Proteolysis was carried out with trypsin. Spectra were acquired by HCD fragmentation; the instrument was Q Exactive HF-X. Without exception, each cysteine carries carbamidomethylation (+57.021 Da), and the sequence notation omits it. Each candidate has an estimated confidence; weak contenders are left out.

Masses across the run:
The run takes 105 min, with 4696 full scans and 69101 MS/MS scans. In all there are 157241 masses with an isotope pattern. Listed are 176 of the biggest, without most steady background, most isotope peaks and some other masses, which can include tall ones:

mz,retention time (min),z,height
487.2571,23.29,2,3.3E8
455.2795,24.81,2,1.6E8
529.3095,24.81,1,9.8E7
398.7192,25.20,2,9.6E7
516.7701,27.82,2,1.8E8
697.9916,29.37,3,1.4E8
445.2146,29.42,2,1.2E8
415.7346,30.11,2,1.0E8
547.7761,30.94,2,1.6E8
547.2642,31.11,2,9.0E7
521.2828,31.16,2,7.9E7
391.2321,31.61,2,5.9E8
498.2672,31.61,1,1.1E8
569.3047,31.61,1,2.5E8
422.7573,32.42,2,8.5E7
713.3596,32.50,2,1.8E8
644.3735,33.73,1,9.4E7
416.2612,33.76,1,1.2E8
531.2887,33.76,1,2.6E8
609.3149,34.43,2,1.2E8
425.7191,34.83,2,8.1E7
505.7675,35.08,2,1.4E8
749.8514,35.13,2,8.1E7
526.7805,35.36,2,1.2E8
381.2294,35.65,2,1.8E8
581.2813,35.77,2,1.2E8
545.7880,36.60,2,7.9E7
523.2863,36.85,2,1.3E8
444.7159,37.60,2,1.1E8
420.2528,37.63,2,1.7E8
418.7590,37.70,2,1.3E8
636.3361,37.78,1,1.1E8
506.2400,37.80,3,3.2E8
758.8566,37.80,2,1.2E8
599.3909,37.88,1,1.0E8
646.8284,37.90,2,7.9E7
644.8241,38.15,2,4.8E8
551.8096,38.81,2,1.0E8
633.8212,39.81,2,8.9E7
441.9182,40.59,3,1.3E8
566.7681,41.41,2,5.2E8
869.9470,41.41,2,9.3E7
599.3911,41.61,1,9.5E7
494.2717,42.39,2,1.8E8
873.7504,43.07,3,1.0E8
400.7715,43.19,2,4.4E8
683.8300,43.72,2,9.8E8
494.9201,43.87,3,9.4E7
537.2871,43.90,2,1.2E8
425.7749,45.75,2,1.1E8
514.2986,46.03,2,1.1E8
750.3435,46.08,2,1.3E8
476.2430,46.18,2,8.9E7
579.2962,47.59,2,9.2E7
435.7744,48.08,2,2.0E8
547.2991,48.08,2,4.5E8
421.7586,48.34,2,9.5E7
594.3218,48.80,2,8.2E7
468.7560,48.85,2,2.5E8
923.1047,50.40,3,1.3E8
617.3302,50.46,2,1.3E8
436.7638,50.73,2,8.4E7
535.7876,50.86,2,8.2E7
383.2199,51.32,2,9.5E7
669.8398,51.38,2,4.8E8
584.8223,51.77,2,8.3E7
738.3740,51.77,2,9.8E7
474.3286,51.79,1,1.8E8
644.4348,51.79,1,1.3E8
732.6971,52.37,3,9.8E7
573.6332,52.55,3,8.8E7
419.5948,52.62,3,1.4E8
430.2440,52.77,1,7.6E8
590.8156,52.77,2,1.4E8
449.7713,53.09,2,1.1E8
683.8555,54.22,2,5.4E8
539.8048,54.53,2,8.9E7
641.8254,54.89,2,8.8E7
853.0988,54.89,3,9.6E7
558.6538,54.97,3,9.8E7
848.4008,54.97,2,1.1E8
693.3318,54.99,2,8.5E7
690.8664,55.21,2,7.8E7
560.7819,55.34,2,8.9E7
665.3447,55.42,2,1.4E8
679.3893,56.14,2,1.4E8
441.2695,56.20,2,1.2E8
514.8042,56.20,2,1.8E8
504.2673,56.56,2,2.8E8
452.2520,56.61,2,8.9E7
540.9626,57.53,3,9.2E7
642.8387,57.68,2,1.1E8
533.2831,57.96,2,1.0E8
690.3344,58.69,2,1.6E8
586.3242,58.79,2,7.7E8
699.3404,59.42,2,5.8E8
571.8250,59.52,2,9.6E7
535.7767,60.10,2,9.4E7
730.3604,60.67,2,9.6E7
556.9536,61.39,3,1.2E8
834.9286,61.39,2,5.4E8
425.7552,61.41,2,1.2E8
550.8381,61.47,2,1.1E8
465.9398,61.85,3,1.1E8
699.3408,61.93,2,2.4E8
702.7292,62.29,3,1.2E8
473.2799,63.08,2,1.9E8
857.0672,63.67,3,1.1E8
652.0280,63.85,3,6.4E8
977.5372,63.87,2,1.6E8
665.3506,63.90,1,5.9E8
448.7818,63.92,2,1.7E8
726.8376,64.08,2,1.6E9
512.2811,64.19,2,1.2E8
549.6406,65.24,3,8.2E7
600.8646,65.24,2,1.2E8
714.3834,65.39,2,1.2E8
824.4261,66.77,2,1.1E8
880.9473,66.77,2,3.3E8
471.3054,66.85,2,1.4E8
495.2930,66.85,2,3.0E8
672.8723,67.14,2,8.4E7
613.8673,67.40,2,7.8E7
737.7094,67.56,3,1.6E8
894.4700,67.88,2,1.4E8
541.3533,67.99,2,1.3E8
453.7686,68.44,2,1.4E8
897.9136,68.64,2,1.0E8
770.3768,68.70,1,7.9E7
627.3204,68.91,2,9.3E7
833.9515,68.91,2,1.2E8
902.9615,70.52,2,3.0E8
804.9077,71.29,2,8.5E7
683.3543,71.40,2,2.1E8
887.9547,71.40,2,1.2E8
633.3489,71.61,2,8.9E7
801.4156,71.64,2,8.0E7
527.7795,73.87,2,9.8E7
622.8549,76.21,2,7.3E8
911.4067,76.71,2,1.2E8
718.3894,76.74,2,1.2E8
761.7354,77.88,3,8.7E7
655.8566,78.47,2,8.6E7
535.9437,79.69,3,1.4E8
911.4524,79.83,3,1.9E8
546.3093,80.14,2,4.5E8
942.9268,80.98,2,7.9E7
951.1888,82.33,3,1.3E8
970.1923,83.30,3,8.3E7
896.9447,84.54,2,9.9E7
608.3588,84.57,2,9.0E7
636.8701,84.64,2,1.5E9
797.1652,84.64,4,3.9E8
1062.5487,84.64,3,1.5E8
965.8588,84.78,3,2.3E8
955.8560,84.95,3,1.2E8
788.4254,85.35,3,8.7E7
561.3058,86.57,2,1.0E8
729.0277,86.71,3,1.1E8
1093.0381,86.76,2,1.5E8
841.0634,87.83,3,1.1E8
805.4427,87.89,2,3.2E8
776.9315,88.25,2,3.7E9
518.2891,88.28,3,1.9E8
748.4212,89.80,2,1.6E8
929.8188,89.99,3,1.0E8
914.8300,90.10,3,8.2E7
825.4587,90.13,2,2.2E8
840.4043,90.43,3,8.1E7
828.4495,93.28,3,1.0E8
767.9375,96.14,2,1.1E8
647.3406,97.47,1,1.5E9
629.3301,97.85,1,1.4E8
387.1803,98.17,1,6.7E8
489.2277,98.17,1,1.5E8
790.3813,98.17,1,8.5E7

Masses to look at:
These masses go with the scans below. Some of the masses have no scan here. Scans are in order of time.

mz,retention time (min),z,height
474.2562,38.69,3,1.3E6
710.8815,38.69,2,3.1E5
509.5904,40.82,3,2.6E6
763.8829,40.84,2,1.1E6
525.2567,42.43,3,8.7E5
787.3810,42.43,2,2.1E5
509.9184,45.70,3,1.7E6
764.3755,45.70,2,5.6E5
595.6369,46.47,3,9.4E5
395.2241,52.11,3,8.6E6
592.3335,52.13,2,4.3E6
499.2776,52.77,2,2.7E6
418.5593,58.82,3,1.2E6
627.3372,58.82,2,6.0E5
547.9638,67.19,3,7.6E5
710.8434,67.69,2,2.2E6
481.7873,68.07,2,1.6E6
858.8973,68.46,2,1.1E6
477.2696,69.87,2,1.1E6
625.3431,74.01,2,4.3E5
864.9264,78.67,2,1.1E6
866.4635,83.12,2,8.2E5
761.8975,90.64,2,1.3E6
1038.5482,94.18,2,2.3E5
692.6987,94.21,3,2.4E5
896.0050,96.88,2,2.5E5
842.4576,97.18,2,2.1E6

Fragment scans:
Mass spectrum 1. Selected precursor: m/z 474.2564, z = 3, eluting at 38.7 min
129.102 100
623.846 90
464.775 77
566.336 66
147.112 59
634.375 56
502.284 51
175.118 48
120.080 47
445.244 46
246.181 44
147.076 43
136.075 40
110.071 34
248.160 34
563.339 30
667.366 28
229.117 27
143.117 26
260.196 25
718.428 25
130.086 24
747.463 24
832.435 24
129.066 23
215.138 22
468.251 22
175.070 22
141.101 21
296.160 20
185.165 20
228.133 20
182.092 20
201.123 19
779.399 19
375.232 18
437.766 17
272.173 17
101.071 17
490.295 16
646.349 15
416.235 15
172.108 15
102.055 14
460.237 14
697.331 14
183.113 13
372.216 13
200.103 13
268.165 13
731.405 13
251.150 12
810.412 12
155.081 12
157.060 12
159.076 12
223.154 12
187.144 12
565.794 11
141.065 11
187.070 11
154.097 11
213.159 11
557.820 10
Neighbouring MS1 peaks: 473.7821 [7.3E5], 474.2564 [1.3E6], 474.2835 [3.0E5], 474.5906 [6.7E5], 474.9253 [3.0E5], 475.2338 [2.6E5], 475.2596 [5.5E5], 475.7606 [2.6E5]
Proposed peptide: SSDKERPFVLSR
Confidence: very high
Matched peaks: 175.118 y1, 375.232 y3, 718.428 y6, 437.766 y7^2, 502.284 y8^2, 566.336 y9^2, 623.846 y10^2, 416.235 y10^3, 667.366 y11^2, 445.244 y11^3, 175.070 b2, 557.820 y9-17^2, 157.060 b2-18, 147.076 a2, 468.251 precursor-18^3, 102.055 E immonium, 120.080 F immonium

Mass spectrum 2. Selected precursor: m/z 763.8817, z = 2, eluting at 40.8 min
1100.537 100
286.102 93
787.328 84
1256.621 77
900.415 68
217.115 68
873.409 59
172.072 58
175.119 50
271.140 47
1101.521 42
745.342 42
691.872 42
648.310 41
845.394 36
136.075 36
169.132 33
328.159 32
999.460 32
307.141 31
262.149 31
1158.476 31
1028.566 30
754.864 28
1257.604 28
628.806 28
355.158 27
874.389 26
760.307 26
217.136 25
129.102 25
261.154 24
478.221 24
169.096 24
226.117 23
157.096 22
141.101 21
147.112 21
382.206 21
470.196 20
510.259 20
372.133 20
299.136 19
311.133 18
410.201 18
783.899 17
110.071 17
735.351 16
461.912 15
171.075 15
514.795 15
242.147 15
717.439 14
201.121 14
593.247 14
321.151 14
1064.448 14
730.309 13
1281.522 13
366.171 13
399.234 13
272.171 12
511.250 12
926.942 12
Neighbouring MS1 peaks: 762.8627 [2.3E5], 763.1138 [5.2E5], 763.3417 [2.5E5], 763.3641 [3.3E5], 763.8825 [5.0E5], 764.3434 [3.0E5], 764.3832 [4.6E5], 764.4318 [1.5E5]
Proposed peptide: NGVGVTVIGHDSESR
Confidence: very high
Matched peaks: 175.119 y1, 262.149 y2, 478.221 y4, 593.247 y5, 730.309 y6, 787.328 y7, 900.415 y8, 1100.537 y10, 1256.621 y12, 628.806 y12^2, 172.072 b2, 271.140 b3, 328.159 b4, 311.133 b4-17, 410.201 b5-17, 510.259 b6-18, 511.250 b6-17, 754.864 precursor-18^2, 110.071 H immonium

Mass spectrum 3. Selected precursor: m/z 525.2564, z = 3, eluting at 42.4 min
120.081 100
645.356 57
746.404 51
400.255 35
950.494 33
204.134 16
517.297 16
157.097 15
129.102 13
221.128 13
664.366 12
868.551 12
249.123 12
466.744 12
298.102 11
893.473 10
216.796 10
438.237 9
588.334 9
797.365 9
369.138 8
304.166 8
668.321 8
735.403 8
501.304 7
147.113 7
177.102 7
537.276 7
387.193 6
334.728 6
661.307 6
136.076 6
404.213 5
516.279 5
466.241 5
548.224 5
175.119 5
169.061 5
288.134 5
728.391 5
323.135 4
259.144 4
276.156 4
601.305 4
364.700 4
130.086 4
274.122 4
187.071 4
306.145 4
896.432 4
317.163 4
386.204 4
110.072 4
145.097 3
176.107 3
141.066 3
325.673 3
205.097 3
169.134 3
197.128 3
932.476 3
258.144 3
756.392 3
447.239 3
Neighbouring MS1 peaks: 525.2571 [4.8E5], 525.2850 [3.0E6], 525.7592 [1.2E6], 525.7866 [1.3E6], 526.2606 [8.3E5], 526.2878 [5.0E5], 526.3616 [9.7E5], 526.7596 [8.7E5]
Proposed peptide: QGNHQIVEMAYQR
Confidence: high
Matched peaks: 175.119 y1, 466.241 y3, 537.276 y4, 668.321 y5, 797.365 y6, 896.432 y7, 169.061 b2-17, 548.224 b5-17, 274.122 b5-18^2, 661.307 b6-17, 110.072 H immonium, 136.076 Y immonium
Probable second peptide in the scan: VGFTGSTPVGK [z=2] - 147.113 y1, 157.097 b2, 204.134 y2, 304.166 b3, 400.255 y4, 501.304 y5, 588.334 y6, 645.356 y7, 746.404 y8, 893.473 y9, 950.494 y10

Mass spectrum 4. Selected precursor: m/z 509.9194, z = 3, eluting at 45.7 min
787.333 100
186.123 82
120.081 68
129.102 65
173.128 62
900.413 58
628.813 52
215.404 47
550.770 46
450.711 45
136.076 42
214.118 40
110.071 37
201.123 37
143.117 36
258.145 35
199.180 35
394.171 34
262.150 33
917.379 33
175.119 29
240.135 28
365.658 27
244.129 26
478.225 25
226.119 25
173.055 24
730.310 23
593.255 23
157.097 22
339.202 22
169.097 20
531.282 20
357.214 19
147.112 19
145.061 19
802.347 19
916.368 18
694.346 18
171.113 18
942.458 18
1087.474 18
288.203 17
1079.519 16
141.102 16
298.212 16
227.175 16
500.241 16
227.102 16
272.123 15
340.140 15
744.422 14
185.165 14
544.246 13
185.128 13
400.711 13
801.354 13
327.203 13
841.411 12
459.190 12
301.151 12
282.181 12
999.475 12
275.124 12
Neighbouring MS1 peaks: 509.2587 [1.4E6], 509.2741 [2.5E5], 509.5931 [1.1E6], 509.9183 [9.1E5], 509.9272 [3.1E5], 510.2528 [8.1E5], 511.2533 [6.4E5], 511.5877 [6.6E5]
Against scan 2, the neutral mass is about 0.99 Da heavier. Recurring here: scan 2's y1, y2, y4, y5, y6, y7, y8 and y12^2. Moved by the same mass: that scan's b2 to 173.055, b3 to 272.123.
Proposed peptide: N[Deamidated]GVGVTVIGHDSESR
Confidence: high
Matched peaks: 175.119 y1, 262.150 y2, 478.225 y4, 593.255 y5, 730.310 y6, 365.658 y6^2, 787.333 y7, 394.171 y7^2, 900.413 y8, 450.711 y8^2, 999.475 y9, 500.241 y9^2, 550.770 y10^2, 628.813 y12^2, 173.055 b2, 272.123 b3, 145.061 a2, 244.129 a3, 214.118 int(GVG), 240.135 int(GVT-18), 258.145 int(GVT), 357.214 int(VGVT), 110.071 H immonium

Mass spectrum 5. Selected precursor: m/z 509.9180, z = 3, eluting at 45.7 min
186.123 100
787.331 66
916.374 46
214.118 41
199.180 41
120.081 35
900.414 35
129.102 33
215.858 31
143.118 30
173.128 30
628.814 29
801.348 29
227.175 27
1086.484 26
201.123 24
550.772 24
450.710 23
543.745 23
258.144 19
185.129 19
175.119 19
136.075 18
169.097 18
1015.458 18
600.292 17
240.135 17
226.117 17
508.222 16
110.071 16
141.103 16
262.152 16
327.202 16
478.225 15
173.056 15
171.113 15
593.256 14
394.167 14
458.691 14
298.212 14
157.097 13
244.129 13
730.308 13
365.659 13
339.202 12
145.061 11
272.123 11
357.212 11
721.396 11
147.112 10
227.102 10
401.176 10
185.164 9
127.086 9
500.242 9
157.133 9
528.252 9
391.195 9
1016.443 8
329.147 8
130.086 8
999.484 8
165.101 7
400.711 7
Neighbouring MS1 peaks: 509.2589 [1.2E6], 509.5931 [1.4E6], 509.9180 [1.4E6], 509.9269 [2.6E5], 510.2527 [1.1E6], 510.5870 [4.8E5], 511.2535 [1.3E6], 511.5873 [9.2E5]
Same precursor as scan 4 and at about the same time. The peaks in common include scan 4's y7, y7^2, y8, y8^2, y9, y9^2, y10^2 and y12^2.
Proposed peptide: N[Deamidated]GVGVTVIGHDSESR
Confidence: very high
Matched peaks: 175.119 y1, 262.152 y2, 391.195 y3, 478.225 y4, 593.256 y5, 730.308 y6, 365.659 y6^2, 787.331 y7, 394.167 y7^2, 900.414 y8, 450.710 y8^2, 999.484 y9, 500.242 y9^2, 550.772 y10^2, 628.814 y12^2, 173.056 b2, 272.123 b3, 329.147 b4, 145.061 a2, 244.129 a3, 214.118 int(GVG), 240.135 int(GVT-18), 258.144 int(GVT), 357.212 int(VGVT), 110.071 H immonium

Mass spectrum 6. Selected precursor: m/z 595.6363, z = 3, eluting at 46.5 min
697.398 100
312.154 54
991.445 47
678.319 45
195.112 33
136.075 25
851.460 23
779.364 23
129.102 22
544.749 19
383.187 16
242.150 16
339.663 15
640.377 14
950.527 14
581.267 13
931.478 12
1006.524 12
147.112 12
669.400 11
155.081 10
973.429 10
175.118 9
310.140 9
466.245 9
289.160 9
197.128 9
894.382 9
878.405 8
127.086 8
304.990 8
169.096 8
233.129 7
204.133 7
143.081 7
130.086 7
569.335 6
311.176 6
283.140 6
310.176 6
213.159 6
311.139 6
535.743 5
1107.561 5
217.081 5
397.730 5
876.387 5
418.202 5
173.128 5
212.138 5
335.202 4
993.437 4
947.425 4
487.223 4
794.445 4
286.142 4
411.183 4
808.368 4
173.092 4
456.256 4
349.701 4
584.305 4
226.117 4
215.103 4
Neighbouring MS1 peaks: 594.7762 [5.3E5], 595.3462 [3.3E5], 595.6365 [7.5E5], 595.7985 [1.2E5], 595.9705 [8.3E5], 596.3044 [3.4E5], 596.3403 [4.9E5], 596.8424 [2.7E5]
Proposed peptide: LRGELAGPPDTPYEGGR
Confidence: low
Alternatives: LRGEIAGPPDTPYEGGR [low]
The I/L forms fit the peaks equally well.
Matched peaks, assuming the first: 175.118 y1, 289.160 y3, 418.202 y4, 581.267 y5, 678.319 y6, 339.663 y6^2, 779.364 y7, 894.382 y8, 991.445 y9, 544.749 y10^2, 456.256 b4, 569.335 b5, 640.377 b6, 697.398 b7, 794.445 b8, 397.730 b8^2, 1006.524 b10, 1107.561 b11, 876.387 y8-18, 973.429 y9-18, 487.223 y9-18^2, 535.743 y10-18^2, 127.086 b2-17^2, 669.400 a7, 155.081 int(GP), 195.112 int(PP), 217.081 int(DT), 226.117 int(AGP), 242.150 int(LAG), 310.140 int(PPD), 411.183 int(PPDT), 136.075 Y immonium

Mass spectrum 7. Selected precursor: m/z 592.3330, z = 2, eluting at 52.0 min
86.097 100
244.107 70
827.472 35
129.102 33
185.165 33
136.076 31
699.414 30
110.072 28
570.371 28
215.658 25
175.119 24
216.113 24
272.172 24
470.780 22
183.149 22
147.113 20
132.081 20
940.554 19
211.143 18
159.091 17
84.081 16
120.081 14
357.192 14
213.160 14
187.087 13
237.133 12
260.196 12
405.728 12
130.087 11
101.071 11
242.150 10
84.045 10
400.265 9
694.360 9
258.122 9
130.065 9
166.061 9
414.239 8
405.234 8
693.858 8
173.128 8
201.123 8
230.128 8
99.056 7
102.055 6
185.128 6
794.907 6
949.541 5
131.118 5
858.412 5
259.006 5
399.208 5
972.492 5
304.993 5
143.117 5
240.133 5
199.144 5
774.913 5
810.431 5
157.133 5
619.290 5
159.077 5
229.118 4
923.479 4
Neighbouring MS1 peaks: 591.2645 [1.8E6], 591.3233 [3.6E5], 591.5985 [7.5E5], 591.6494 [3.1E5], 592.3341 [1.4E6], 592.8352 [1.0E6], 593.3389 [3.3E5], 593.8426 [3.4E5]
Proposed peptide: GWLQEGLKPR
Confidence: very high
Matched peaks: 175.119 y1, 272.172 y2, 400.265 y3, 570.371 y5, 699.414 y6, 827.472 y7, 414.239 y7^2, 940.554 y8, 470.780 y8^2, 244.107 b2, 357.192 b3, 405.234 y7-18^2, 405.728 y7-17^2, 216.113 a2, 242.150 int(LQ), 84.045 E-18 immonium, 84.081 K-17 immonium, 86.097 L/I immonium, 101.071 Q immonium, 102.055 E immonium, 159.091 W immonium

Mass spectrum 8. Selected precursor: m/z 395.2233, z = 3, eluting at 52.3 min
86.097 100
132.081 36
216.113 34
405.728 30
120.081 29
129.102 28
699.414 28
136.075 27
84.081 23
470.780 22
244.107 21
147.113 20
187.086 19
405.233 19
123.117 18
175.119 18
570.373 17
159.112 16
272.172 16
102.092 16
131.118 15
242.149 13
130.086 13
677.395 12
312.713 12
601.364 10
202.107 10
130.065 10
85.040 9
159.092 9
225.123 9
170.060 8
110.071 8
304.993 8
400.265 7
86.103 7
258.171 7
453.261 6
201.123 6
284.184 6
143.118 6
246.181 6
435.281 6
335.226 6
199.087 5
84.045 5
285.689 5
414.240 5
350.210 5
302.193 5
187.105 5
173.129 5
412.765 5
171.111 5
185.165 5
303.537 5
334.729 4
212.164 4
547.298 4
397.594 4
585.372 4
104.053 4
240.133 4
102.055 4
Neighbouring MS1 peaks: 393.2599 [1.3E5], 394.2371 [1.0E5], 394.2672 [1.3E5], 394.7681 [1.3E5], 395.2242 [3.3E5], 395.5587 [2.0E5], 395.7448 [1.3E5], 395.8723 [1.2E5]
The same neutral mass as scan 7, at another charge and at about the same time. Shared peaks include that scan's b2, y1, y2, y3, y5, y6, y7^2 and y8^2.
Proposed peptide: GWLQEGLKPR
Confidence: very high
Matched peaks: 175.119 y1, 272.172 y2, 400.265 y3, 570.373 y5, 285.689 y5^2, 699.414 y6, 350.210 y6^2, 414.240 y7^2, 470.780 y8^2, 244.107 b2, 405.233 y7-18^2, 405.728 y7-17^2, 216.113 a2, 84.045 E-18 immonium, 84.081 K-17 immonium, 86.097 L/I immonium, 102.055 E immonium, 159.092 W immonium

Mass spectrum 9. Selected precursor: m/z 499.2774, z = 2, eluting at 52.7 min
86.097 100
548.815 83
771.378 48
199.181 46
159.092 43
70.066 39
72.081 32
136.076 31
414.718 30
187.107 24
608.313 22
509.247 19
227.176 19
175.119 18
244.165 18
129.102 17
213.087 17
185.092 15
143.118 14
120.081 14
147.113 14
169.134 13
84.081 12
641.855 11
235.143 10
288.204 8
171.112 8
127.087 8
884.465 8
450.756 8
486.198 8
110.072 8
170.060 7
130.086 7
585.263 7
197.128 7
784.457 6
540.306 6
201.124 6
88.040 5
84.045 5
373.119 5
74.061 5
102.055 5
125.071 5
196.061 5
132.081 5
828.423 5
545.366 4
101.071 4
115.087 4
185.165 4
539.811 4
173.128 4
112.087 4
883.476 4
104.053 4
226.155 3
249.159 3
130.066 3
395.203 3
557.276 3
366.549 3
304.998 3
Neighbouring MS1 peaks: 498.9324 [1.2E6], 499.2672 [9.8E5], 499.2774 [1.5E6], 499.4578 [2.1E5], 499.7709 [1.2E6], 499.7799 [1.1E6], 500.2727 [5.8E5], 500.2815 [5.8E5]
Proposed peptide: LLYVNYGR
Confidence: very high
Matched peaks: 175.119 y1, 395.203 y3, 509.247 y4, 608.313 y5, 771.378 y6, 884.465 y7, 227.176 b2, 199.181 a2, 72.081 V immonium, 86.097 L/I immonium, 112.087 R-17 immonium, 136.076 Y immonium

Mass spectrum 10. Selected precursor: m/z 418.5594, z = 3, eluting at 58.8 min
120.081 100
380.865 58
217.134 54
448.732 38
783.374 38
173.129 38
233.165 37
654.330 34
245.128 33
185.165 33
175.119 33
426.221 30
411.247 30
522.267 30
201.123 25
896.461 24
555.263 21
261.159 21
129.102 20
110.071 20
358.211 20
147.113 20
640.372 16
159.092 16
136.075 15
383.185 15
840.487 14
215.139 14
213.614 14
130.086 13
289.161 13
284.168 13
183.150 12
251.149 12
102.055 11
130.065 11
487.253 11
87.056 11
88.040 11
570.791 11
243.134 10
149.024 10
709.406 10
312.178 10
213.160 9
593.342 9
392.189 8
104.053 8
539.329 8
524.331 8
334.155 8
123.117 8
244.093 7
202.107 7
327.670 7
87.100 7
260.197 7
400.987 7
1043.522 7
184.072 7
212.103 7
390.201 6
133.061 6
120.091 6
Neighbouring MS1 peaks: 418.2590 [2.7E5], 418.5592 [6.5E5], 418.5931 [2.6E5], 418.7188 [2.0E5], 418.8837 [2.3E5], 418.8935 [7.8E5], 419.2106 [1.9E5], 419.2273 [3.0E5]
Proposed peptide: LPFLEVEHNR
Confidence: very high
Matched peaks: 175.119 y1, 289.161 y2, 426.221 y3, 213.614 y3^2, 555.263 y4, 654.330 y5, 327.670 y5^2, 783.374 y6, 392.189 y6^2, 896.461 y7, 448.732 y7^2, 1043.522 y8, 522.267 y8^2, 570.791 y9^2, 380.865 y9^3, 358.211 b3, 383.185 y6-18^2, 183.150 a2, 215.139 int(LE-28), 217.134 int(PF-28), 233.165 int(FL-28), 243.134 int(LE), 245.128 int(PF), 261.159 int(FL), 390.201 int(FLE), 487.253 int(PFLE), 87.056 N immonium, 102.055 E immonium, 110.071 H immonium, 120.081 F immonium

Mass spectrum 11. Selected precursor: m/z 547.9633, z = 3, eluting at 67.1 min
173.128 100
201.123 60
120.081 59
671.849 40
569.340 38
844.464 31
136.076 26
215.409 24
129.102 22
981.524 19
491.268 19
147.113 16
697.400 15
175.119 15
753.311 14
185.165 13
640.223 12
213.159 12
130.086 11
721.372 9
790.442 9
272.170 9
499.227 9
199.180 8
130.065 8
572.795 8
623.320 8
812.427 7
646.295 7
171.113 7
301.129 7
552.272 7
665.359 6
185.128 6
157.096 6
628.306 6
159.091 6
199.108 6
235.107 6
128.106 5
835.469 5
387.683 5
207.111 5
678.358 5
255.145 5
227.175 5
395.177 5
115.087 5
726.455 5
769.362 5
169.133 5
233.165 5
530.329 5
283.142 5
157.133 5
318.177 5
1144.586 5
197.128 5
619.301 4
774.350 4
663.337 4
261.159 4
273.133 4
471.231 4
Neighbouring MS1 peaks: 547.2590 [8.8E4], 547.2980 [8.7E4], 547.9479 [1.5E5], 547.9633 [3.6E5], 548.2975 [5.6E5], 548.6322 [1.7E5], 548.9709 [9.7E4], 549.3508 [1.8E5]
Proposed peptide: SIVPTYHFQPSLPR
Confidence: very high
Matched peaks: 175.119 y1, 272.170 y2, 569.340 y5, 697.400 y6, 844.464 y7, 981.524 y8, 491.268 y8^2, 1144.586 y9, 572.795 y9^2, 623.320 y10^2, 671.849 y11^2, 721.372 y12^2, 201.123 b2, 255.145 y2-17, 663.337 y11-17^2, 173.128 a2, 169.133 int(VP-28), 171.113 int(PT-28), 185.165 int(IV-28), 197.128 int(VP), 199.108 int(PT), 213.159 int(IV), 273.133 int(YH-28), 301.129 int(YH), 499.227 int(PTYH), 646.295 int(PTYHF), 774.350 int(PTYHFQ), 120.081 F immonium, 136.076 Y immonium

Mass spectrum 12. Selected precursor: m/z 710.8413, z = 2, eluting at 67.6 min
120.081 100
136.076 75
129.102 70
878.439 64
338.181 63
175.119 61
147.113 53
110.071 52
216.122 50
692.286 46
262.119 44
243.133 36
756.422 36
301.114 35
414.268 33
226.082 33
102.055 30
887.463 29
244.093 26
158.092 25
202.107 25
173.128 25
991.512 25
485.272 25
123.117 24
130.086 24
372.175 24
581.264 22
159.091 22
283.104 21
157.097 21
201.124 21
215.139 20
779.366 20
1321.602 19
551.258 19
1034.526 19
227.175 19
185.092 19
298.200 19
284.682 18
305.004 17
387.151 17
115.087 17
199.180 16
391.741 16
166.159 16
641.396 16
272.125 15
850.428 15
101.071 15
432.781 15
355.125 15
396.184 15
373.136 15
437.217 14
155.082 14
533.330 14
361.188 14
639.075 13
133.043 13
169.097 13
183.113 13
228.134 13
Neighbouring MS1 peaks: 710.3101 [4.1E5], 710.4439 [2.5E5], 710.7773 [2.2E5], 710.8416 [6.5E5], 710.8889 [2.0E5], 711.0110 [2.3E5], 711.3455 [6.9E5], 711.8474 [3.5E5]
Proposed peptide: VGDDFMDVQGPLK
Confidence: very high
Matched peaks: 147.113 y1, 414.268 y4, 641.396 y6, 756.422 y7, 887.463 y8, 1034.526 y9, 1321.602 y12, 157.097 b2, 272.125 b3, 387.151 b4, 130.086 y1-17, 129.102 a2, 101.071 Q immonium, 120.081 F immonium

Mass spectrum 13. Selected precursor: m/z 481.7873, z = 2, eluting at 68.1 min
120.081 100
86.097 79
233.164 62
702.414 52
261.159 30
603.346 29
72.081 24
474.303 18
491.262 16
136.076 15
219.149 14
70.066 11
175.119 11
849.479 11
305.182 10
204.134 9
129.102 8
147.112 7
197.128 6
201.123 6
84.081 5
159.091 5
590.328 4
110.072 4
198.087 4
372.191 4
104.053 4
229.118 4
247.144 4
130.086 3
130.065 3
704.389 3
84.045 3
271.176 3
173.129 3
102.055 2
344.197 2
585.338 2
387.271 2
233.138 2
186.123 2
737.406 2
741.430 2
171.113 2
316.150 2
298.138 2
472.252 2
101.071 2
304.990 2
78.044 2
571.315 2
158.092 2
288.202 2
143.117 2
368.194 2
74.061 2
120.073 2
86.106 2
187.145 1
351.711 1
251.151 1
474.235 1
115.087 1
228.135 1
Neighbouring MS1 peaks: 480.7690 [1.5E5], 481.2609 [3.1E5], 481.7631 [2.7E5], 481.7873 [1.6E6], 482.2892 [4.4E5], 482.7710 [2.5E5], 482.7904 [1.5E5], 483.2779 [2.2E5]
Proposed peptide: LFVESVLR
Confidence: very high
Matched peaks: 175.119 y1, 288.202 y2, 387.271 y3, 474.303 y4, 603.346 y5, 702.414 y6, 351.711 y6^2, 849.479 y7, 261.159 b2, 158.092 y1-17, 271.176 y2-17, 585.338 y5-18, 233.164 a2, 201.123 int(VE-28), 219.149 int(FV-28), 229.118 int(VE), 247.144 int(FV), 298.138 int(VES-18), 316.150 int(VES), 72.081 V immonium, 84.045 E-18 immonium, 86.097 L/I immonium, 102.055 E immonium, 120.081 F immonium

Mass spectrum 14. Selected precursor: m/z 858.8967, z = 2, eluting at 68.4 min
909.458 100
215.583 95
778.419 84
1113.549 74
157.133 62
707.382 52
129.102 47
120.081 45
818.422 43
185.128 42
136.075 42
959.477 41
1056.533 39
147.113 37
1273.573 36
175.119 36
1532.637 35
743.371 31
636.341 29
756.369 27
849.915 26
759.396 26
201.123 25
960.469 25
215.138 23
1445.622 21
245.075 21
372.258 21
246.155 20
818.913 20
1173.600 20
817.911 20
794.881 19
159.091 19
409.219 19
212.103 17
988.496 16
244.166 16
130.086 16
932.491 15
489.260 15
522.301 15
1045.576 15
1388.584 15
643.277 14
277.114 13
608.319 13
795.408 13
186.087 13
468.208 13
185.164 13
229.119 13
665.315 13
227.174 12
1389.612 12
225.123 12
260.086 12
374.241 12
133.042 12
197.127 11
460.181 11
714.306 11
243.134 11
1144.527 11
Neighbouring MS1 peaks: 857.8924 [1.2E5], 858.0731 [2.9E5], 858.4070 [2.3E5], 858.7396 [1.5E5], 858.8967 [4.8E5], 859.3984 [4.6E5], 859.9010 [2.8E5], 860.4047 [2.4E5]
Proposed peptide: ALSGDCGFMAANLYAR
Confidence: very high
Matched peaks: 175.119 y1, 246.155 y2, 409.219 y3, 522.301 y4, 636.341 y5, 707.382 y6, 778.419 y7, 909.458 y8, 1056.533 y9, 1113.549 y10, 1273.573 y11, 1445.622 y13, 1532.637 y14, 185.128 b2, 714.306 y13-18^2, 157.133 a2, 244.166 a3, 186.087 int(AN), 201.123 int(LS), 260.086 int(SGD), 120.081 F immonium, 133.042 C(cam) immonium, 136.075 Y immonium

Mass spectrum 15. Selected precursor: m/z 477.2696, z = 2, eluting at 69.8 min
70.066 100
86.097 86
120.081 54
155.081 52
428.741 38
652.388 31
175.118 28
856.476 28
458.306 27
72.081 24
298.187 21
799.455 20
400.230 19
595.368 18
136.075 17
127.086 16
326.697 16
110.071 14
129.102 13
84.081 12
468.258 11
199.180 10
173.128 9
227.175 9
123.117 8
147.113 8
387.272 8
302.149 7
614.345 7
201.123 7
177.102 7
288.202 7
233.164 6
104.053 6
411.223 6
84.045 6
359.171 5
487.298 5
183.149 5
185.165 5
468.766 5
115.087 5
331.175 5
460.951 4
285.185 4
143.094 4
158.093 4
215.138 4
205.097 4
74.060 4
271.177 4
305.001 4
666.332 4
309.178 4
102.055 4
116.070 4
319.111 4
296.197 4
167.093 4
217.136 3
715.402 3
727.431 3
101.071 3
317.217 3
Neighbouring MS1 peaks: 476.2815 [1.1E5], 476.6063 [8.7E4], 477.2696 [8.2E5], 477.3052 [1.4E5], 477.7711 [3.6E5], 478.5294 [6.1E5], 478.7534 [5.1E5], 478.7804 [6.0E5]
Proposed peptide: PGFGHAVLR
Confidence: very high
Matched peaks: 175.118 y1, 288.202 y2, 387.272 y3, 458.306 y4, 595.368 y5, 298.187 y5^2, 652.388 y6, 326.697 y6^2, 799.455 y7, 400.230 y7^2, 856.476 y8, 428.741 y8^2, 155.081 b2, 302.149 b3, 359.171 b4, 666.332 b7, 158.093 y1-17, 271.177 y2-17, 127.086 a2, 331.175 a4, 468.258 precursor-18^2, 177.102 int(GF-28), 205.097 int(GF), 70.066 P immonium, 72.081 V immonium, 86.097 L/I immonium, 110.071 H immonium, 120.081 F immonium

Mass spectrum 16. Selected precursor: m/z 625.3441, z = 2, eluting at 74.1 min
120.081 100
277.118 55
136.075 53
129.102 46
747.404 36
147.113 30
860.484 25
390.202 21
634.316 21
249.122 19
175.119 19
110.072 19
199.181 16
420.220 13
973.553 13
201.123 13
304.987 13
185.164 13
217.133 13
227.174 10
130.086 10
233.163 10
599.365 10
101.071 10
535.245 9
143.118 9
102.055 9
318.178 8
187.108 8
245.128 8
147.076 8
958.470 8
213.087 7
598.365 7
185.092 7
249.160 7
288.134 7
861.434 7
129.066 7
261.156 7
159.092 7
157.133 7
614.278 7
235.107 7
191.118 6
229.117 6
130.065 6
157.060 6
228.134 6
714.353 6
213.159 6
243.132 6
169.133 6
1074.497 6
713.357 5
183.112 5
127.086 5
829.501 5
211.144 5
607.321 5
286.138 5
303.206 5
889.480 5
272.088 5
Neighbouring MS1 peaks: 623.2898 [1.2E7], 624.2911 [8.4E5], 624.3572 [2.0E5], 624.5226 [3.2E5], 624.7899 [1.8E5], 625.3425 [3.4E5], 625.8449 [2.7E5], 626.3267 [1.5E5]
Proposed peptide: FEIIIVDTSGR
Confidence: very high
Matched peaks: 175.119 y1, 420.220 y4, 535.245 y5, 634.316 y6, 747.404 y7, 860.484 y8, 277.118 b2, 390.202 b3, 598.365 b5-18, 249.122 a2, 102.055 E immonium, 120.081 F immonium

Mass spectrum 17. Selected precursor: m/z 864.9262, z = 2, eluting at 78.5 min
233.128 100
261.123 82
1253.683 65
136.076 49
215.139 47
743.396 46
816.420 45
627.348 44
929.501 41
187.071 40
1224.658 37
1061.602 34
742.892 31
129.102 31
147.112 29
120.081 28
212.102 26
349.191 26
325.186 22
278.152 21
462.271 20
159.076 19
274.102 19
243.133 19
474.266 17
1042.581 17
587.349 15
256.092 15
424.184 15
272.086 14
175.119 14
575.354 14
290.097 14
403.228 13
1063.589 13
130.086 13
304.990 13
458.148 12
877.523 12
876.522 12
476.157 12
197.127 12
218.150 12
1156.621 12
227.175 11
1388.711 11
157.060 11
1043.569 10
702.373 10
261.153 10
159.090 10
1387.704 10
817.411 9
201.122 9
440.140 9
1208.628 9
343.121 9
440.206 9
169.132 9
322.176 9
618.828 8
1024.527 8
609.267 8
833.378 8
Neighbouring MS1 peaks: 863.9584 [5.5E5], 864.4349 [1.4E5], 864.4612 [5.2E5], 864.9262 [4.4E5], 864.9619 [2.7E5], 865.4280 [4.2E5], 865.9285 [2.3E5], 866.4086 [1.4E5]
Proposed peptide: DASSDPNLLNDLANAAK
Confidence: very high
Matched peaks: 147.112 y1, 218.150 y2, 403.228 y4, 474.266 y5, 587.349 y6, 702.373 y7, 816.420 y8, 929.501 y9, 1042.581 y10, 1156.621 y11, 1253.683 y12, 627.348 y12^2, 187.071 b2, 274.102 b3, 476.157 b5, 129.102 y1-18, 130.086 y1-17, 201.122 y2-17, 618.828 y12-17^2, 256.092 b3-18, 343.121 b4-18, 458.148 b5-18, 159.076 a2, 272.086 int(SSD-18), 290.097 int(SSD), 325.186 int(PNL)

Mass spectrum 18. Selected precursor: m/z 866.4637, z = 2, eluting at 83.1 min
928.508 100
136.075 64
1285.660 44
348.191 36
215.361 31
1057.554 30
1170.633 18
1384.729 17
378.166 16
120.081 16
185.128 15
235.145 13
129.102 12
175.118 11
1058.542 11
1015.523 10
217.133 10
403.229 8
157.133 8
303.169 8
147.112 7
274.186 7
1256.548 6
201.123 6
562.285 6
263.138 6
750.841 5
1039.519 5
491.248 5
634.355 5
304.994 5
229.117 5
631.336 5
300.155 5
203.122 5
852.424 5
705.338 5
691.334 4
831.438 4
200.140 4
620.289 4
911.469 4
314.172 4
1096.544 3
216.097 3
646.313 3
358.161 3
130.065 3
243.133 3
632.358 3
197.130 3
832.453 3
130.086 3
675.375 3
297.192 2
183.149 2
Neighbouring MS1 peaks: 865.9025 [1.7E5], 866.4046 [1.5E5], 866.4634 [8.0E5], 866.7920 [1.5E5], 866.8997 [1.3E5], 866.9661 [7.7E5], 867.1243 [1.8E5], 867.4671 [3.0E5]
Proposed peptide: ALYVDLEPTVIDEVR
Confidence: very high
Matched peaks: 175.118 y1, 274.186 y2, 403.229 y3, 631.336 y5, 928.508 y8, 1057.554 y9, 1170.633 y10, 1285.660 y11, 1384.729 y12, 185.128 b2, 348.191 b3, 562.285 b5, 675.375 b6, 157.133 a2, 201.123 int(TV), 229.117 int(DL), 235.145 int(YV-28), 243.133 int(LE), 263.138 int(YV), 358.161 int(DLE), 378.166 int(YVD), 491.248 int(LYVD), 136.075 Y immonium

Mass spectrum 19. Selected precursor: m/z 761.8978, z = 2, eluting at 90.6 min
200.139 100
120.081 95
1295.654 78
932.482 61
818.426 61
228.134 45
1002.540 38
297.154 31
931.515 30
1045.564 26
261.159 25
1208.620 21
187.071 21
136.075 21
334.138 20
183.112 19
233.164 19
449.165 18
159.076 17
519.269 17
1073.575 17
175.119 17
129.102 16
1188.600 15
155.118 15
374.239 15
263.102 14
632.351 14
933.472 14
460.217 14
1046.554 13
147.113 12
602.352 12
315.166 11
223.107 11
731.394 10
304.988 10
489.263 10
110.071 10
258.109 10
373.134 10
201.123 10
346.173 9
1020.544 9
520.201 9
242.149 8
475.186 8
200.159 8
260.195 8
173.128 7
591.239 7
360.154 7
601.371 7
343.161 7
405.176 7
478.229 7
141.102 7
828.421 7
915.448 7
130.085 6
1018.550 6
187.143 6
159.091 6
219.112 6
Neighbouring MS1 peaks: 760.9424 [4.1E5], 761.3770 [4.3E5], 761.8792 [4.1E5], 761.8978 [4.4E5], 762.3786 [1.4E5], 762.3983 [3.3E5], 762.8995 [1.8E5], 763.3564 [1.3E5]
Proposed peptide: NISYINWLNMVR
Confidence: very high
Matched peaks: 175.119 y1, 519.269 y4, 632.351 y5, 818.426 y6, 932.482 y7, 1045.564 y8, 1208.620 y9, 1295.654 y10, 228.134 b2, 315.166 b3, 478.229 b4, 915.448 y7-17, 297.154 b3-18, 460.217 b4-18, 200.139 a2, 173.128 int(IS-28), 183.112 int(IS-18), 201.123 int(IS), 136.075 Y immonium, 159.091 W immonium

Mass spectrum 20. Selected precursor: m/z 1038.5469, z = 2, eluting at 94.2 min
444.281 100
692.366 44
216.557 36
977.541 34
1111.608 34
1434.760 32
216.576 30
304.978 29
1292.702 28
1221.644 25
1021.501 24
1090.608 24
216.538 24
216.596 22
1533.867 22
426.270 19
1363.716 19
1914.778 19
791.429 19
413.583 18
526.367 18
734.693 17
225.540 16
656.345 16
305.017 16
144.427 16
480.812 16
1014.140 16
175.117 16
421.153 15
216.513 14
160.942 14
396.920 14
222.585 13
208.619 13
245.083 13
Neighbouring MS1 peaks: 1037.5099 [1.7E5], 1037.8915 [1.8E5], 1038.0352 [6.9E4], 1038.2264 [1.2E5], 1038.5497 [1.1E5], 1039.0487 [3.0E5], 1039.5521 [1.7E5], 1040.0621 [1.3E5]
Proposed peptide: DEGAGLVAAAM[Oxidation]IAVVPGYISR
Confidence: high
Matched peaks: 175.117 y1, 692.366 y6, 791.429 y7, 1221.644 y11, 1292.702 y12, 1363.716 y13, 1434.760 y14, 1533.867 y15

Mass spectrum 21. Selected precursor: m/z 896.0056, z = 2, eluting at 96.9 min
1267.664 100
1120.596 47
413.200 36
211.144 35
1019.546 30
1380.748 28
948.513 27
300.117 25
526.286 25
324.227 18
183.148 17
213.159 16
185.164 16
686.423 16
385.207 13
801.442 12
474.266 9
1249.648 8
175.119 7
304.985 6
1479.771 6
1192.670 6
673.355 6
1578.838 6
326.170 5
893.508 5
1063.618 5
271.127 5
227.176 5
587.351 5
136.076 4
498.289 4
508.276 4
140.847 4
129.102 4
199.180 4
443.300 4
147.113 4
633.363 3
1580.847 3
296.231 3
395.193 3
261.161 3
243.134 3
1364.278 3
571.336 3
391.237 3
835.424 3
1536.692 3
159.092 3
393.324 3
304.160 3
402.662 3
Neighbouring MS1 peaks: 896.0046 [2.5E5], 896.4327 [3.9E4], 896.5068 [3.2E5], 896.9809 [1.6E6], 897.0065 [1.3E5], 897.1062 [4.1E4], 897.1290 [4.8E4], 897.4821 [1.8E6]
Proposed peptide: no reliable match

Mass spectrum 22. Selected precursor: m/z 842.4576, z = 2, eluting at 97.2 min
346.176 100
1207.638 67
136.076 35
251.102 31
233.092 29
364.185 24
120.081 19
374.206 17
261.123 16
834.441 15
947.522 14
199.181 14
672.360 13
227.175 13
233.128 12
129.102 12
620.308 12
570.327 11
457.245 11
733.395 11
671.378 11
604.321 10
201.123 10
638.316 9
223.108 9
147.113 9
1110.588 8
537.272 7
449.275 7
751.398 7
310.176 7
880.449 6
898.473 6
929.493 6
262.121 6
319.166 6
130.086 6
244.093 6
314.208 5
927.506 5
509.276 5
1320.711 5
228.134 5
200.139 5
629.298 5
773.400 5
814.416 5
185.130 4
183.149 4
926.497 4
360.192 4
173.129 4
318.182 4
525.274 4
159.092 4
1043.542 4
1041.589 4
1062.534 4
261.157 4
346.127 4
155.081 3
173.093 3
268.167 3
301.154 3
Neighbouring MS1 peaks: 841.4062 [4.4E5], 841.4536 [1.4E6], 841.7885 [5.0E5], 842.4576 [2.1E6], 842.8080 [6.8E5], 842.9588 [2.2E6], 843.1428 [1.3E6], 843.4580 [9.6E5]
Proposed peptide: YSLLPYLYTLFYK
Confidence: very high
Matched peaks: 147.113 y1, 310.176 y2, 457.245 y3, 570.327 y4, 671.378 y5, 834.441 y6, 947.522 y7, 1110.588 y8, 1207.638 y9, 604.321 y9^2, 1320.711 y10, 251.102 b2, 364.185 b3, 129.102 y1-18, 130.086 y1-17, 233.092 b2-18, 346.176 b3-18, 223.108 a2, 173.129 int(SL-28), 199.181 int(LL-28), 201.123 int(SL), 227.175 int(LL), 233.128 int(PY-28), 261.123 int(PY), 261.157 int(LF), 314.208 int(SLL), 374.206 int(LPY), 525.274 int(YTLF), 537.272 int(PYLY), 638.316 int(PYLYT), 751.398 int(PYLYTL), 120.081 F immonium, 136.076 Y immonium

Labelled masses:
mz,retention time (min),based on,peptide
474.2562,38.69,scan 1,SSDKERPFVLSR
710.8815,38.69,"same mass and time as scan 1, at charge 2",SSDKERPFVLSR
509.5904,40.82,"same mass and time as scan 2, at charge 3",NGVGVTVIGHDSESR
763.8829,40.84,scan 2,NGVGVTVIGHDSESR
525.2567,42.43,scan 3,QGNHQIVEMAYQR
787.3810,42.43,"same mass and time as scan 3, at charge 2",QGNHQIVEMAYQR
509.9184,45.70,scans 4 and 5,N[Deamidated]GVGVTVIGHDSESR
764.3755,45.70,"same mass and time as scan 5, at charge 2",N[Deamidated]GVGVTVIGHDSESR
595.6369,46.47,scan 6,LRGELAGPPDTPYEGGR (I or L uncertain)
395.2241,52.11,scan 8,GWLQEGLKPR
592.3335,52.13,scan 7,GWLQEGLKPR
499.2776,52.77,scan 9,LLYVNYGR
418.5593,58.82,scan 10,LPFLEVEHNR
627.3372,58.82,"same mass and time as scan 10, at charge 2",LPFLEVEHNR
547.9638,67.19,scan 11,SIVPTYHFQPSLPR
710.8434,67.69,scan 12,VGDDFMDVQGPLK
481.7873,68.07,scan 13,LFVESVLR
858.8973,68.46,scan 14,ALSGDCGFMAANLYAR
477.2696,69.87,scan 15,PGFGHAVLR
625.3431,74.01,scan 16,FEIIIVDTSGR
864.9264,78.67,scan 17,DASSDPNLLNDLANAAK
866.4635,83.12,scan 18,ALYVDLEPTVIDEVR
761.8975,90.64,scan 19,NISYINWLNMVR
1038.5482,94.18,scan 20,DEGAGLVAAAM[Oxidation]IAVVPGYISR
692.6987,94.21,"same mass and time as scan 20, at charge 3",DEGAGLVAAAM[Oxidation]IAVVPGYISR
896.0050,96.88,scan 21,unknown
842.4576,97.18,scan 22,YSLLPYLYTLFYK